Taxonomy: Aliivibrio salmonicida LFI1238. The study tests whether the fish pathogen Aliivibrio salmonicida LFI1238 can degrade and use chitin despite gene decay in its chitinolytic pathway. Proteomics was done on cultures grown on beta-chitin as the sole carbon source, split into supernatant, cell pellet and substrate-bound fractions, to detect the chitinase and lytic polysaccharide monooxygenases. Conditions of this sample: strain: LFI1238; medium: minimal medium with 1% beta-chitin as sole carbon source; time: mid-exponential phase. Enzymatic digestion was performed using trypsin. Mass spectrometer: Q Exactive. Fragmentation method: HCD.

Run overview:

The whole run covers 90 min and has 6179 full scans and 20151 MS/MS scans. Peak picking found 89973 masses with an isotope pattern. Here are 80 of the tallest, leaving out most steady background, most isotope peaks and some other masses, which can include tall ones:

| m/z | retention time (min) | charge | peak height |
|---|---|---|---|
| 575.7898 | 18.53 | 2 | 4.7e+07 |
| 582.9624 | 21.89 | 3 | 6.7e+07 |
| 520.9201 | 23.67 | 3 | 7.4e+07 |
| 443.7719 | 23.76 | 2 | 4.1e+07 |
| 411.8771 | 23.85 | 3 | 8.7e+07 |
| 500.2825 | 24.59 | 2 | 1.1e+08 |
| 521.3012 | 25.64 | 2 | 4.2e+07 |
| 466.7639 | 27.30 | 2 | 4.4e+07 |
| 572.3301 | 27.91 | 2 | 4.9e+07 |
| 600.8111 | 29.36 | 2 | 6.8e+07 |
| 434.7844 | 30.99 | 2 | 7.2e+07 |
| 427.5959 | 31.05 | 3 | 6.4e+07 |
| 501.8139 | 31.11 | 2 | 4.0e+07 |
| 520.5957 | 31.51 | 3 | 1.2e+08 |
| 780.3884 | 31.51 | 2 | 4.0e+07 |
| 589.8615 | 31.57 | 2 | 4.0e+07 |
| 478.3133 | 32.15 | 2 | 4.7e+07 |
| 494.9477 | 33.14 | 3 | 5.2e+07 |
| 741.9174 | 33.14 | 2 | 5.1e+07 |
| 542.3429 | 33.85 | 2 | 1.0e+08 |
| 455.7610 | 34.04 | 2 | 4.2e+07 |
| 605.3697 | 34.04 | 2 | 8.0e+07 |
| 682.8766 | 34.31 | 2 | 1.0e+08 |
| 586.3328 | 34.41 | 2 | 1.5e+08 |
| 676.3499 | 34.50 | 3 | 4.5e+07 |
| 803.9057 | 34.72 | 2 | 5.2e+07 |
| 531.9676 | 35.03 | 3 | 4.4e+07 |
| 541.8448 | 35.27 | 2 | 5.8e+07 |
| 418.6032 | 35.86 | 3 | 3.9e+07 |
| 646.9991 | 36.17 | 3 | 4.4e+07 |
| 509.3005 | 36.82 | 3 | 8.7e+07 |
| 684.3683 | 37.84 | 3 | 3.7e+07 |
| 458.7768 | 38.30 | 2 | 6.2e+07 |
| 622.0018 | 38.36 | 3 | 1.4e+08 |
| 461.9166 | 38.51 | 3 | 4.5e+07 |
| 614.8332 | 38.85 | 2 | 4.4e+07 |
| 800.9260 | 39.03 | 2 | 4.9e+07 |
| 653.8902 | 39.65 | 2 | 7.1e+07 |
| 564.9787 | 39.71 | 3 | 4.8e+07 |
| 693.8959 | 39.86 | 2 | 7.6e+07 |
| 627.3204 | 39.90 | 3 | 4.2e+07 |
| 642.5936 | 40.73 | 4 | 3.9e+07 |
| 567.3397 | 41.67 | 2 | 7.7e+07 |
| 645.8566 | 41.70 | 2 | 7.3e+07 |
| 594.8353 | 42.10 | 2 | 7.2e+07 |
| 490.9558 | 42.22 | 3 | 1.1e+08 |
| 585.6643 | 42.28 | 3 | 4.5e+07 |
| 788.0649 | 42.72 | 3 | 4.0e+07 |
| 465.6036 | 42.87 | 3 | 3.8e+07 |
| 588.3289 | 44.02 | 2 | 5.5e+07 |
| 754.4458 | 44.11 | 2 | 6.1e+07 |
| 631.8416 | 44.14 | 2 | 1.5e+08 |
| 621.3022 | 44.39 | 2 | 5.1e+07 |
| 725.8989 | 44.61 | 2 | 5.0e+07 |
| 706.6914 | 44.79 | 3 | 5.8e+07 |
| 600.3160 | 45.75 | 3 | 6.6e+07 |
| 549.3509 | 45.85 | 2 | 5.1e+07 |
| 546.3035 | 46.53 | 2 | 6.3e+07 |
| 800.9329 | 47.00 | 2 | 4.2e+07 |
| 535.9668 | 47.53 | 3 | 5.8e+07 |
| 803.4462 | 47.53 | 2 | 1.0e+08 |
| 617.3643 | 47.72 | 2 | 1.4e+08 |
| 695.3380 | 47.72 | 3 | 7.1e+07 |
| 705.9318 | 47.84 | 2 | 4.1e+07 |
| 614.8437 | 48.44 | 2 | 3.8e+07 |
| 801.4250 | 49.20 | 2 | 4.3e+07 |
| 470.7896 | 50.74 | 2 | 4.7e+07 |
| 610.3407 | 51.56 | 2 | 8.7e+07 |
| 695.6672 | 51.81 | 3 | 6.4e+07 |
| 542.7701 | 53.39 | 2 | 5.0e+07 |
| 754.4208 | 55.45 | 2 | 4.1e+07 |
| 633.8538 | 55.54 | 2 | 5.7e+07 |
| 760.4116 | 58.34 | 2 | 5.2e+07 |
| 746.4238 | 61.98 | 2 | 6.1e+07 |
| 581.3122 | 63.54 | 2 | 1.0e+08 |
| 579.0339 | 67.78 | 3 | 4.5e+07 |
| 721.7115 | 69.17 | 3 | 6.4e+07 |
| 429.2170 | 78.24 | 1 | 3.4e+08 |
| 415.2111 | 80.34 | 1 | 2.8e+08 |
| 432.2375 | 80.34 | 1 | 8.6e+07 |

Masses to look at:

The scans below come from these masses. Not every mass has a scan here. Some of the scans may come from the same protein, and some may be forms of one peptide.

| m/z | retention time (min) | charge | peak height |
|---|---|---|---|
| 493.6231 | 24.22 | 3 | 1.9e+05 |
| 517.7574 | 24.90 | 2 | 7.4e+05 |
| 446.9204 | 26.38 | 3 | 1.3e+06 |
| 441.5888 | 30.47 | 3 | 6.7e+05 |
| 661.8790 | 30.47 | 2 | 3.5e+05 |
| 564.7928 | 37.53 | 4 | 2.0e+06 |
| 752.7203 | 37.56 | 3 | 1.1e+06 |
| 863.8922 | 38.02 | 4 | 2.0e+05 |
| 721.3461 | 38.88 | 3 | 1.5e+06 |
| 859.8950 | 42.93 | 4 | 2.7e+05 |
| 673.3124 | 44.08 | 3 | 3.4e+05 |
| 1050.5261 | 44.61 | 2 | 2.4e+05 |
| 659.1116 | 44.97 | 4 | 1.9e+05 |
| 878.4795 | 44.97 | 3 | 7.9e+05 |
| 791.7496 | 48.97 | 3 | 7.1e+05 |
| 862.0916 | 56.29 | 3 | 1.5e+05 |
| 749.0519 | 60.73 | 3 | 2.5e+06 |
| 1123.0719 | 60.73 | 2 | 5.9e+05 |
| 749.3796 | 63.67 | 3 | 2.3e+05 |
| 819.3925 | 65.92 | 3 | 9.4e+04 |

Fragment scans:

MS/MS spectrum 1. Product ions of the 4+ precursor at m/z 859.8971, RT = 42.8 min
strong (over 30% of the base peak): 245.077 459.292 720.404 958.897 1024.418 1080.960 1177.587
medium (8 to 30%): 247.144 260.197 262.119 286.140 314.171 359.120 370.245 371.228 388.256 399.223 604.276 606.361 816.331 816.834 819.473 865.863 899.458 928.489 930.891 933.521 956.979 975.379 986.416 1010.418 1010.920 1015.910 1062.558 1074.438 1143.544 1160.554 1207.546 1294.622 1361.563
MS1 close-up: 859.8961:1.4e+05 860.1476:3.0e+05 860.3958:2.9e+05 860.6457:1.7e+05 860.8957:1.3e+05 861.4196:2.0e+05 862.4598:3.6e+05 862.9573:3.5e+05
Top candidate: NDYDQTHTPM[+15.9949]FHQVEGMLVDENVNFAQLK [near certain, 99%]
From: Phenylalanine--tRNA ligase alpha subunit (pheS, B6EN08)
Ions assigned: 245.077 is DE internal, 260.197 is y2+, 262.119 is NF internal, 286.140 is VEG internal, 359.120 is DEN internal, 370.245 is y3-H2O+, 371.228 is y3-NH3+, 388.256 is y3+, 459.292 is y4+, 606.361 is y5+, 720.404 is y6+, 816.331 is b13++, 816.834 is b13++ M+1, 819.473 is y7+, 865.863 is b14++, 933.521 is y8+, 958.897 is b16++, 975.379 is b8+, 1015.910 is b17-NH3++, 1024.418 is b17++, 1062.558 is y9+, 1080.960 is b18++, 1160.554 is y10-NH3+, 1177.587 is y10+

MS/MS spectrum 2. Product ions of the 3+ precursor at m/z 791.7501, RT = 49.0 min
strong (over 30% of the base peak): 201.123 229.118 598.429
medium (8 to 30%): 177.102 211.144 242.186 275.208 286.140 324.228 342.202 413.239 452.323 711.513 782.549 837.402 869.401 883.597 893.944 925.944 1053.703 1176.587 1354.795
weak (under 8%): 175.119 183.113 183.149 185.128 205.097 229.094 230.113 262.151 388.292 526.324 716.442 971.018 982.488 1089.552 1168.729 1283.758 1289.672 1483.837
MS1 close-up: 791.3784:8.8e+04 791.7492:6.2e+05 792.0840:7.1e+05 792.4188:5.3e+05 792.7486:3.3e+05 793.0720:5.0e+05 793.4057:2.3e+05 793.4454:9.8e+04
Top candidate: DLGFNNTQEADDGLTALPLLKK [near certain, 99%]
From: Chemotaxis protein CheY-3 (cheY, B6EJB9)
Ions assigned: 177.102 is GF-CO internal, 183.149 is LP-CO internal, 185.128 is AL internal, 201.123 is a2+, 205.097 is GF internal, 211.144 is LP internal, 229.094 is NN internal, 229.118 is b2+, 230.113 is TQ internal, 242.186 is LK internal, 275.208 is y2+, 286.140 is b3+, 324.228 is LPL internal, 388.292 is y3+, 452.323 is PLLK internal, 598.429 is y5+, 711.513 is y6+, 782.549 is y7+, 883.597 is y8+, 971.018 is y18++, 1053.703 is y10+, 1168.729 is y11+, 1283.758 is y12+, 1354.795 is y13+, 1483.837 is y14+
Further peaks fit a co-eluting peptide: DIIAILGM[+15.9949]DELSEEDKQVVSR, 3+, precursor 792.74. Ions: 175.119 is y1+, 262.151 is y2+, 342.202 is b3+, 413.239 is b4+, 526.324 is b5+, 716.442 is y6+, 1089.552 is y9+, 1176.587 is y10+, 1289.672 is y11+

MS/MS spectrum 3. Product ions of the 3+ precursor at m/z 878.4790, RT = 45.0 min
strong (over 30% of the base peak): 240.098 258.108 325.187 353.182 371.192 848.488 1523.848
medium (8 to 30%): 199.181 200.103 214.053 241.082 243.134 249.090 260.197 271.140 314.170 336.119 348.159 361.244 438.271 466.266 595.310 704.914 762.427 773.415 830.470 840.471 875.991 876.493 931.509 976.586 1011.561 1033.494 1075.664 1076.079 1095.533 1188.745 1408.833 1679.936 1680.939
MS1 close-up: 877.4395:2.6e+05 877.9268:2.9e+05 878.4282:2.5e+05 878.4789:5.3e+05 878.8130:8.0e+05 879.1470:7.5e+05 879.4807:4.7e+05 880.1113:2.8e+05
Top candidate: EQIIEAAQAGVN[+0.9840]GYIVKPFTAATLK [near certain, 99%]
From: Chemotaxis protein CheY-3 (cheY, B6EJB9)
Ions assigned: 200.103 is AQ internal, 240.098 is b2-H2O+, 241.082 is b2-NH3+, 243.134 is IE internal, 258.108 is b2+, 260.197 is y2+, 271.140 is AAQ internal, 314.170 is IEA internal, 336.119 is N[+0.9840]GY internal, 353.182 is b3-H2O+, 361.244 is y3+, 371.192 is b3+, 466.266 is b4-H2O+, 595.310 is b5-H2O+, 704.914 is y13++, 762.427 is y14++, 830.470 is y8-H2O+, 840.471 is y16++, 848.488 is y8+, 875.991 is y17++, 876.493 is y17++ M+1, 931.509 is y18-NH3++, 976.586 is y9+, 1188.745 is y11+, 1408.833 is y13+, 1523.848 is y14+, 1679.936 is y16+, 1680.939 is y16+ M+1

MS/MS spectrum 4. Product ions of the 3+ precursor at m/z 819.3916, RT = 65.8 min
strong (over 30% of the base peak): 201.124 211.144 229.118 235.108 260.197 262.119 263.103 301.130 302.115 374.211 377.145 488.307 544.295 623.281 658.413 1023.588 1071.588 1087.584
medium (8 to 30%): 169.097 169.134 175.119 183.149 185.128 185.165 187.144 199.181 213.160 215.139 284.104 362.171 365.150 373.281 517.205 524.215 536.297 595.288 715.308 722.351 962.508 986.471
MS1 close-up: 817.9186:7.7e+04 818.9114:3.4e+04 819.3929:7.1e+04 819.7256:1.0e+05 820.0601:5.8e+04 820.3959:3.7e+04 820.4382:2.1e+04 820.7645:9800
Top candidate: GGFDFVVTDWNMPGM[+15.9949]QGIDLLK [likely, 75%]; GGFDFVVTDWNM[+15.9949]PGMQGIDLLK [long shot, 15%]
Too few site-determining ions to place the modification firmly.
From: Chemotaxis protein CheY-3 (cheY, B6EJB9)
Ions assigned (first sequence): 187.144 is y3++, 260.197 is y2+, 262.119 is b3+, 302.115 is PGM[+15.9949] internal, 362.171 is DFV internal, 373.281 is y3+, 377.145 is b4+, 488.307 is y4+, 517.205 is TDWN internal, 524.215 is b5+, 544.295 is y10++, 595.288 is a6+, 623.281 is b6+, 658.413 is y6+, 722.351 is b7+, 1023.588 is y10-CH4SO+, 1087.584 is y10+

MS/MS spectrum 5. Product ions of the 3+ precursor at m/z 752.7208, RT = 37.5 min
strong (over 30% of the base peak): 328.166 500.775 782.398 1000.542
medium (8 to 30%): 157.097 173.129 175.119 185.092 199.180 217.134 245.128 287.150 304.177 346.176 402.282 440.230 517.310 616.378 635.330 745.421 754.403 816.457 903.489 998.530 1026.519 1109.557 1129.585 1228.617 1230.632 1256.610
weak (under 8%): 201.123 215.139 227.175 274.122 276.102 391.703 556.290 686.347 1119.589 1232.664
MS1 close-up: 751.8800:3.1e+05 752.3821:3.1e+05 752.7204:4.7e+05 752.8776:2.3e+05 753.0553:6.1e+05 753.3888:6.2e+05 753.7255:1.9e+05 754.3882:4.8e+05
Top candidate: FRPSFFPFTEPSAEVDVKR [near certain, 99%]
From: Phenylalanine--tRNA ligase alpha subunit (pheS, B6EN08)
Ions assigned: 157.097 is PS-CO internal, 175.119 is y1+, 185.092 is PS internal, 217.134 is FP-CO internal, 245.128 is FP internal, 287.150 is b2-NH3+, 304.177 is b2+, 328.166 is PFT-H2O internal, 346.176 is PFT internal, 391.703 is b6++, 402.282 is y3+, 440.230 is b7++, 500.775 is y9++, 517.310 is y4+, 556.290 is y10-H2O++, 616.378 is y5+, 635.330 is b5+, 745.421 is y6+, 754.403 is a6+, 782.398 is b6+, 816.457 is y7+, 903.489 is y8+, 998.530 is a8+, 1000.542 is y9+, 1026.519 is b8+, 1109.557 is b9-H2O+, 1129.585 is y10+, 1228.617 is a10+, 1230.632 is y11+, 1256.610 is b10+

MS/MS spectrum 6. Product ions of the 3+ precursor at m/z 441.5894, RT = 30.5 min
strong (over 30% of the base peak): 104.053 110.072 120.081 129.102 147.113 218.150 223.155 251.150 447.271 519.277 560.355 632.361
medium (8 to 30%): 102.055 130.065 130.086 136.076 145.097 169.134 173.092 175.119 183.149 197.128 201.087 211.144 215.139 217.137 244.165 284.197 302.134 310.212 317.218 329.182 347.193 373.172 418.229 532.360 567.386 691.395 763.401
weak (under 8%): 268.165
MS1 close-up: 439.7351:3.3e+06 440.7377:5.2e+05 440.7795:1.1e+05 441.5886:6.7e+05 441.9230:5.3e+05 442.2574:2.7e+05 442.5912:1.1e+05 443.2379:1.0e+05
Top candidate: HLPVLMITAEAK [near certain, 99%]
From: Chemotaxis protein CheY-3 (cheY, B6EJB9)
Ions assigned: 102.055 is E immonium, 104.053 is M immonium, 110.072 is H immonium, 129.102 is y1-H2O+, 130.086 is y1-NH3+, 145.097 is TA-CO internal, 147.113 is y1+, 169.134 is PV-CO internal, 173.092 is TA internal, 183.149 is LP-CO internal, 197.128 is PV internal, 201.087 is AE internal, 211.144 is LP internal, 215.139 is IT internal, 218.150 is y2+, 223.155 is a2+, 251.150 is b2+, 302.134 is TAE internal, 310.212 is LPV internal, 329.182 is y3-H2O+, 347.193 is y3+, 373.172 is TAEA internal, 418.229 is y4+, 447.271 is b4+, 519.277 is y5+, 532.360 is a5+, 560.355 is b5+, 632.361 is y6+, 691.395 is b6+, 763.401 is y7+

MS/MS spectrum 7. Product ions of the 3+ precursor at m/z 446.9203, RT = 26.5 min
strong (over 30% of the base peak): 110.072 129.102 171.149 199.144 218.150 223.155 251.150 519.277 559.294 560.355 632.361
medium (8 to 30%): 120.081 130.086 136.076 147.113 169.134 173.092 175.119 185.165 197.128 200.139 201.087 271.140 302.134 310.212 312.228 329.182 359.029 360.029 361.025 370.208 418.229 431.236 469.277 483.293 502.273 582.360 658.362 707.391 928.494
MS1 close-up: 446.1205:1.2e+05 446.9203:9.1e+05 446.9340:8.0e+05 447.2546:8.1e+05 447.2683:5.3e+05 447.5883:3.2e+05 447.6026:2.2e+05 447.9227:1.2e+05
Against scan 6, this peptide measures about 15.99 Da heavier. The peaks in common include that scan's b2+, b5+, y1+, y2+, y4+, y5+ and y6+. Moved by the same mass: scan 6's b6+ to 707.391.
Top candidate: HLPVLM[+15.9949]ITAEAK [near certain, 99%]
From: Chemotaxis protein CheY-3 (cheY, B6EJB9)
Ions assigned: 110.072 is H immonium, 129.102 is y1-H2O+, 130.086 is y1-NH3+, 147.113 is y1+, 169.134 is PV-CO internal, 173.092 is TA internal, 197.128 is PV internal, 200.139 is y2-H2O+, 201.087 is AE internal, 218.150 is y2+, 223.155 is a2+, 251.150 is b2+, 302.134 is TAE internal, 310.212 is LPV internal, 329.182 is y3-H2O+, 418.229 is y4+, 519.277 is y5+, 560.355 is b5+, 632.361 is y6+, 707.391 is b6+
Further peaks fit a co-eluting peptide: VVIVGGGVVGANAAR, 3+, precursor 446.93. Ions: 175.119 is y1+, 199.144 is b2+, 312.228 is b3+, 431.236 is y4+, 502.273 is y5+, 559.294 is y6+, 582.360 is b7+, 658.362 is y7+, 928.494 is y11+

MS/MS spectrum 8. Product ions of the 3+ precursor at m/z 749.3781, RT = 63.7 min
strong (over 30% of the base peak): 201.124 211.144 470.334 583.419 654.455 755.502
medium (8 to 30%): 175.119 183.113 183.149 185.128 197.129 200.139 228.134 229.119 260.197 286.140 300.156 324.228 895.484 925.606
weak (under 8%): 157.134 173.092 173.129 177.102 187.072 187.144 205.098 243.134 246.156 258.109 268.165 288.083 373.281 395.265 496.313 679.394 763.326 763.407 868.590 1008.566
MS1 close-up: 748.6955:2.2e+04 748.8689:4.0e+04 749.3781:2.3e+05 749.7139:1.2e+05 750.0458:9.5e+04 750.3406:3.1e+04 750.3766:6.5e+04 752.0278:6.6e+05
Top candidate: DLGFN[+0.9840]NTQEADDGLTALPLLK [toss-up, 50%]; DLGFNN[+0.9840]TQEADDGLTALPLLK [toss-up, 40%]
Too few site-determining ions to place the modification firmly.
From: Chemotaxis protein CheY-3 (cheY, B6EJB9)
Ions assigned (first sequence): 157.134 is AL-CO internal, 173.092 is TA internal, 177.102 is GF-CO internal, 183.149 is LP-CO internal, 185.128 is AL internal, 187.072 is AD internal, 187.144 is y3++, 201.124 is a2+, 205.098 is GF internal, 211.144 is LP internal, 229.119 is b2+, 258.109 is QE internal, 260.197 is y2+, 286.140 is b3+, 288.083 is DDG internal, 324.228 is LPL internal, 373.281 is y3+, 395.265 is ALPL internal, 470.334 is y4+, 583.419 is y5+, 654.455 is y6+, 755.502 is y7+, 763.326 is b7+, 868.590 is y8+, 925.606 is y9+

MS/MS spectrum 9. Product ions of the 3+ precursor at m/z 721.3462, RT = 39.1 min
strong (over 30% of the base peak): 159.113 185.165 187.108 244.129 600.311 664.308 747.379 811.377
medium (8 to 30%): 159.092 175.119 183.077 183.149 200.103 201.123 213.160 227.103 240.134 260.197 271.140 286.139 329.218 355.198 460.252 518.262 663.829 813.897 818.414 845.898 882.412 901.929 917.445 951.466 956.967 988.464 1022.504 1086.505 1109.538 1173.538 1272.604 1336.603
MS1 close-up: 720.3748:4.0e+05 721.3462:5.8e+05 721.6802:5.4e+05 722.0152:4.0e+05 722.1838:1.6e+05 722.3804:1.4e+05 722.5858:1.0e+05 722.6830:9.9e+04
Top candidate: SVGIDPEKYSGFAFGM[+15.9949]GVER [near certain, 99%]
From: Phenylalanine--tRNA ligase alpha subunit (pheS, B6EN08)
Ions assigned: 159.113 is a2+, 175.119 is y1+, 187.108 is b2+, 227.103 is PE internal, 244.129 is b3+, 286.139 is GID internal, 355.198 is PEK internal, 460.252 is y4+, 518.262 is PEKY internal, 600.311 is y6-CH4SO+, 664.308 is y6+, 747.379 is y7-CH4SO+, 811.377 is y7+, 813.897 is y15-CH4SO++, 818.414 is y8-CH4SO+, 845.898 is y15++, 882.412 is y8+, 988.464 is y18++, 1022.504 is y10-CH4SO+, 1086.505 is y10+, 1109.538 is y11-CH4SO+, 1173.538 is y11+, 1272.604 is y12-CH4SO+, 1336.603 is y12+

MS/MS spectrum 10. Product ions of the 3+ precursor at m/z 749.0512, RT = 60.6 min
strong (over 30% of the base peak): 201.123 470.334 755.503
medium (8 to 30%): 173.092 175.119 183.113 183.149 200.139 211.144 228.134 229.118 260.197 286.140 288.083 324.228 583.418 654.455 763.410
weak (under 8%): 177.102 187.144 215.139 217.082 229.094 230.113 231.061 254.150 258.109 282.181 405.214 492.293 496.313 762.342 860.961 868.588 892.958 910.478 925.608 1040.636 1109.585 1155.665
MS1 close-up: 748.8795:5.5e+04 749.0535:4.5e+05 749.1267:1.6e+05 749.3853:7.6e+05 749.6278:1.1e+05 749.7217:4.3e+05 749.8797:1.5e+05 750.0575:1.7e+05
Relative to scan 2, the neutral mass is about 128.10 Da lighter. The peaks in common include scan 2's b2+ and b3+. Shifted by that mass: scan 2's y3+ to 260.197 (y2+ here), y5+ to 470.334 (y4+ here), y6+ to 583.418 (y5+ here), y7+ to 654.455 (y6+ here), y8+ to 755.503 (y7+ here).
Top candidate: DLGFNNTQEADDGLTALPLLK [near certain, 99%]
From: Chemotaxis protein CheY-3 (cheY, B6EJB9)
Ions assigned: 173.092 is TA internal, 183.149 is LP-CO internal, 187.144 is y3++, 201.123 is a2+, 211.144 is LP internal, 215.139 is LT internal, 229.094 is NN internal, 229.118 is b2+, 230.113 is TQ internal, 231.061 is DD internal, 258.109 is QE internal, 260.197 is y2+, 282.181 is ALP internal, 286.140 is b3+, 288.083 is DDG internal, 324.228 is LPL internal, 470.334 is y4+, 583.418 is y5+, 654.455 is y6+, 755.503 is y7+, 762.342 is b7+, 868.588 is y8+, 925.608 is y9+, 1040.636 is y10+, 1155.665 is y11+

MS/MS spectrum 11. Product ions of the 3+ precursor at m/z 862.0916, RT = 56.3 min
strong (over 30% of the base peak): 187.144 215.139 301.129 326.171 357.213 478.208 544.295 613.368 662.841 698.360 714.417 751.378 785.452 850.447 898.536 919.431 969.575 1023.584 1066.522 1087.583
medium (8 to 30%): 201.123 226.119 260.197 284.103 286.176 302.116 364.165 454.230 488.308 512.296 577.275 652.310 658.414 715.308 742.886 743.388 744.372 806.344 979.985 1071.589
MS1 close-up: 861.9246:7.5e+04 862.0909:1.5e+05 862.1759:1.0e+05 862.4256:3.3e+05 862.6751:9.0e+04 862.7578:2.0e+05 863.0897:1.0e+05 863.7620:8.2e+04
Top candidate: KGGFDFVVTDWNMPGM[+15.9949]QGIDLLK [very likely, 90%]
From: Chemotaxis protein CheY-3 (cheY, B6EJB9)
Ions assigned: 187.144 is y3++, 226.119 is b3-NH3+, 260.197 is y2+, 302.116 is PGM[+15.9949] internal, 488.308 is y4+, 512.296 is y10-CH4SO++, 544.295 is y10++, 652.310 is b6+, 658.414 is y6+, 751.378 is b7+, 850.447 is b8+, 1023.584 is y10-CH4SO+, 1066.522 is b10+, 1087.583 is y10+

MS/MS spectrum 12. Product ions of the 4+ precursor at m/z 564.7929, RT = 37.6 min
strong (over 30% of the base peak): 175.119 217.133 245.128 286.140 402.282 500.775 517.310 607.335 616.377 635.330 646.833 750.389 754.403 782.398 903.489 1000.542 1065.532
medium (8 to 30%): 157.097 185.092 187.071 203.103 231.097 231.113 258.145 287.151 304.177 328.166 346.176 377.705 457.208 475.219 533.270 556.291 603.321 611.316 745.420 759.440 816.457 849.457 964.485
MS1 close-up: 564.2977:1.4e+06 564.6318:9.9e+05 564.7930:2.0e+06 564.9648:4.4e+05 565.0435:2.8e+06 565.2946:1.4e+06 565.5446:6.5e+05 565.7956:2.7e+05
The same neutral mass as scan 5, at another charge and at about the same time. Shared peaks include scan 5's y3+, y4+, y5+, y6+, y7+, y8+, y9+ and y9++.
Top candidate: FRPSFFPFTEPSAEVDVKR [near certain, 99%]
From: Phenylalanine--tRNA ligase alpha subunit (pheS, B6EN08)
Ions assigned: 157.097 is PS-CO internal, 175.119 is y1+, 185.092 is PS internal, 203.103 is TE-CO internal, 217.133 is FP-CO internal, 231.097 is TE internal, 245.128 is FP internal, 287.151 is b2-NH3+, 304.177 is b2+, 328.166 is PFT-H2O internal, 346.176 is PFT internal, 402.282 is y3+, 475.219 is PFTE internal, 500.775 is y9++, 517.310 is y4+, 556.291 is y10-H2O++, 607.335 is a5+, 616.377 is y5+, 635.330 is b5+, 745.420 is y6+, 754.403 is a6+, 782.398 is b6+, 816.457 is y7+, 903.489 is y8+, 1000.542 is y9+
Further peaks fit a co-eluting peptide: ADVLAGVTDVFNGKER, 3+, precursor 564.30. Ions: 187.071 is b2+, 286.140 is b3+, 603.321 is y5+, 750.389 is y6+, 849.457 is y7+, 964.485 is y8+, 1065.532 is y9+

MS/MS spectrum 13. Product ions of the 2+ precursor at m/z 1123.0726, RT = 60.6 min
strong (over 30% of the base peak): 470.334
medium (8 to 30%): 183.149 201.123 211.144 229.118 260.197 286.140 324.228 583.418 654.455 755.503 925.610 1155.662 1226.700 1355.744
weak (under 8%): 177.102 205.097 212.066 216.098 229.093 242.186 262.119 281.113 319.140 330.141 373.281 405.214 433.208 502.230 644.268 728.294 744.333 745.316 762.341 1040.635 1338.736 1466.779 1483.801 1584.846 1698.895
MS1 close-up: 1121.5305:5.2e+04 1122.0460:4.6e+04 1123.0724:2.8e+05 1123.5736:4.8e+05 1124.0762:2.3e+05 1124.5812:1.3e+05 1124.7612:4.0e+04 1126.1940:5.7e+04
The same neutral mass as scan 10, at another charge and at about the same time. Recurring here: that scan's y2+, y4+, y5+, y6+, y7+, y9+, y10+ and y11+.
Top candidate: DLGFNNTQEADDGLTALPLLK [near certain, 99%]
From: Chemotaxis protein CheY-3 (cheY, B6EJB9)
Ions assigned: 177.102 is GF-CO internal, 183.149 is LP-CO internal, 201.123 is a2+, 205.097 is GF internal, 211.144 is LP internal, 216.098 is NT internal, 229.093 is NN internal, 229.118 is b2+, 242.186 is y2-H2O+, 260.197 is y2+, 262.119 is FN internal, 286.140 is b3+, 319.140 is GFN internal, 324.228 is LPL internal, 330.141 is NNT internal, 373.281 is y3+, 405.214 is a4+, 433.208 is b4+, 470.334 is y4+, 583.418 is y5+, 644.268 is b6-NH3+, 654.455 is y6+, 744.333 is b7-H2O+, 745.316 is b7-NH3+, 755.503 is y7+, 762.341 is b7+, 925.610 is y9+, 1040.635 is y10+, 1155.662 is y11+, 1226.700 is y12+, 1355.744 is y13+, 1466.779 is y14-NH3+, 1483.801 is y14+, 1584.846 is y15+, 1698.895 is y16+

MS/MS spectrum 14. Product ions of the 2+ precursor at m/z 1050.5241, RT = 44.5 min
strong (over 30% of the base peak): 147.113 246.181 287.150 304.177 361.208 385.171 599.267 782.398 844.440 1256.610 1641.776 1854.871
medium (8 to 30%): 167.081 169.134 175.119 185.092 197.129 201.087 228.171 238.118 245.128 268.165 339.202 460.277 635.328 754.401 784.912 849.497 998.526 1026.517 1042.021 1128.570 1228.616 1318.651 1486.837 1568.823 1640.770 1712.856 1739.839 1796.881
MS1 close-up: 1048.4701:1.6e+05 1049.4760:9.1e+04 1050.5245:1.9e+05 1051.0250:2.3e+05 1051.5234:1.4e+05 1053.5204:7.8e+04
Against scan 5, this peptide measures about 156.11 Da lighter. The peaks in common include that scan's b2+, b5+, b6+, b8+ and b10+. Shifted by that mass: scan 5's y3+ to 246.181 (y2+ here), y4+ to 361.208 (y3+ here), y5+ to 460.277 (y4+ here), y9+ to 844.440 (y8+ here).
Top candidate: FRPSFFPFTEPSAEVDVK [near certain, 99%]
From: Phenylalanine--tRNA ligase alpha subunit (pheS, B6EN08)
Ions assigned: 147.113 is y1+, 167.081 is PS-H2O internal, 185.092 is PS internal, 201.087 is AE internal, 228.171 is y2-H2O+, 245.128 is FP internal, 246.181 is y2+, 287.150 is b2-NH3+, 304.177 is b2+, 361.208 is y3+, 385.171 is EPSA internal, 460.277 is y4+, 599.267 is PSAEVD internal, 635.328 is b5+, 754.401 is a6+, 782.398 is b6+, 844.440 is y8+, 998.526 is a8+, 1026.517 is b8+, 1042.021 is prec-NH3++, 1228.616 is a10+, 1256.610 is b10+, 1318.651 is y12+, 1640.770 is b14+, 1641.776 is b14+ M+1, 1739.839 is b15+, 1796.881 is y16+, 1854.871 is b16+

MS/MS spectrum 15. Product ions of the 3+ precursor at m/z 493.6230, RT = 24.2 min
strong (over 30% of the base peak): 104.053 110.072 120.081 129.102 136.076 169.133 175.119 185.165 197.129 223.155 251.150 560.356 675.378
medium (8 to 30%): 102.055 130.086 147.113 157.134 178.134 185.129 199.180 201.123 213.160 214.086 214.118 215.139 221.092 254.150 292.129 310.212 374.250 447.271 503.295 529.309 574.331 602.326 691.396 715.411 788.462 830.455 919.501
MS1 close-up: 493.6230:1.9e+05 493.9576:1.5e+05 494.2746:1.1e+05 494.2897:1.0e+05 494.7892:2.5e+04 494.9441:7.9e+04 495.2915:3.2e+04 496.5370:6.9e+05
Compared with scan 6, the neutral mass is about 156.10 Da heavier. The peaks in common include that scan's b2+, b4+, b5+ and b6+. Moved by the same mass: that scan's y2+ to 374.250 (y3+ here), y3+ to 503.295 (y4+ here), y4+ to 574.331 (y5+ here), y5+ to 675.378 (y6+ here), y6+ to 788.462 (y7+ here).
Top candidate: HLPVLMITAEAKR [near certain, 99%]
From: Chemotaxis protein CheY-3 (cheY, B6EJB9)
Ions assigned: 102.055 is E immonium, 104.053 is M immonium, 110.072 is H immonium, 169.133 is PV-CO internal, 175.119 is y1+, 185.165 is VL-CO internal, 197.129 is PV internal, 213.160 is VL internal, 215.139 is IT internal, 223.155 is a2+, 251.150 is b2+, 310.212 is LPV internal, 374.250 is y3+, 447.271 is b4+, 503.295 is y4+, 560.356 is b5+, 574.331 is y5+, 675.378 is y6+, 691.396 is b6+, 788.462 is y7+, 919.501 is y8+

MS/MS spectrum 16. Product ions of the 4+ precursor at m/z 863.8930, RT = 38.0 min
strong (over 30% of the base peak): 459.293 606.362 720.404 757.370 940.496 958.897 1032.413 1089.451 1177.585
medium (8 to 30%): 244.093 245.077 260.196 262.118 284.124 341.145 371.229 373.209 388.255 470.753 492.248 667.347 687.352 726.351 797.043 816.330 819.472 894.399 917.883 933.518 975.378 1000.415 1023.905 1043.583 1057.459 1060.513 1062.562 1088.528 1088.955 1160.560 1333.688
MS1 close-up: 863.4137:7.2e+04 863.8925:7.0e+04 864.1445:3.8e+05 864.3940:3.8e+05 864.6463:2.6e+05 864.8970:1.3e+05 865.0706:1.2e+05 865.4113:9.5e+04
Against scan 1, the neutral mass is about 15.98 Da heavier. Recurring here: that scan's y3+, y4+, y5+, y6+, y7+, y8+, y9+ and y10+. Moved by the same mass, divided by the ion's charge: scan 1's b17++ to 1032.413, b18++ to 1088.955.
Top candidate: NDYDQTHTPM[+15.9949]FHQVEGM[+15.9949]LVDENVNFAQLK [near certain, 99%]
From: Phenylalanine--tRNA ligase alpha subunit (pheS, B6EN08)
Ions assigned: 244.093 is DQ internal, 245.077 is DE internal, 260.196 is y2+, 262.118 is NF internal, 371.229 is y3-NH3+, 388.255 is y3+, 459.293 is y4+, 606.362 is y5+, 720.404 is y6+, 816.330 is b13++, 819.472 is y7+, 933.518 is y8+, 958.897 is b16++, 975.378 is b8+, 1023.905 is b17-NH3++, 1032.413 is b17++, 1062.562 is y9+, 1088.955 is b18++, 1089.451 is b18++ M+1, 1160.560 is y10-NH3+, 1177.585 is y10+

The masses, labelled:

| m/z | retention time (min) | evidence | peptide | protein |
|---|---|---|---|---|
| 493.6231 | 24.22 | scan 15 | HLPVLMITAEAKR | cheY |
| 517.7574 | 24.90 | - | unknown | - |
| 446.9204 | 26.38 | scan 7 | HLPVLM[+15.9949]ITAEAK | cheY |
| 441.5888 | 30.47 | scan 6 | HLPVLMITAEAK | cheY |
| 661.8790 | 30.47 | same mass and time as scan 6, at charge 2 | HLPVLMITAEAK | cheY |
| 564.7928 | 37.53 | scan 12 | FRPSFFPFTEPSAEVDVKR | pheS |
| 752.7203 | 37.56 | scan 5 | FRPSFFPFTEPSAEVDVKR | pheS |
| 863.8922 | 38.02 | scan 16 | NDYDQTHTPM[+15.9949]FHQVEGM[+15.9949]LVDENVNFAQLK | pheS |
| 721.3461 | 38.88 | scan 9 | SVGIDPEKYSGFAFGM[+15.9949]GVER | pheS |
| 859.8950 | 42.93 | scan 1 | NDYDQTHTPM[+15.9949]FHQVEGMLVDENVNFAQLK | pheS |
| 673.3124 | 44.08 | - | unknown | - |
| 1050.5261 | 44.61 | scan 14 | FRPSFFPFTEPSAEVDVK | pheS |
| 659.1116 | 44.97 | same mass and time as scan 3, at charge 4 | EQIIEAAQAGVN[+0.9840]GYIVKPFTAATLK | cheY |
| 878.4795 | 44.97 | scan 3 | EQIIEAAQAGVN[+0.9840]GYIVKPFTAATLK | cheY |
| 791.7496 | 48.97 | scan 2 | DLGFNNTQEADDGLTALPLLKK | cheY |
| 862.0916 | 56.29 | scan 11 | KGGFDFVVTDWNMPGM[+15.9949]QGIDLLK | cheY |
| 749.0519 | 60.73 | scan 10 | DLGFNNTQEADDGLTALPLLK | cheY |
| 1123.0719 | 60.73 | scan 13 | DLGFNNTQEADDGLTALPLLK | cheY |
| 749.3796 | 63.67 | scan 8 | DLGFN[+0.9840]NTQEADDGLTALPLLK (site uncertain) | cheY |
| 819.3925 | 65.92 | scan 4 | GGFDFVVTDWNMPGM[+15.9949]QGIDLLK (site uncertain) | cheY |

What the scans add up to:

- Scans 1, 5, 9, 12, 14 and 16: 4 peptides of Phenylalanine--tRNA ligase alpha subunit (pheS, B6EN08). These scans cover residues 196-224, 243-261 and 282-301 of its 327 residues.
- Scans 2, 3, 4, 6, 7, 8, 10, 11, 13 and 15: 7 peptides of Chemotaxis protein CheY-3 (cheY, B6EJB9). These scans cover residues 22-65 and 75-112 of its 122 residues.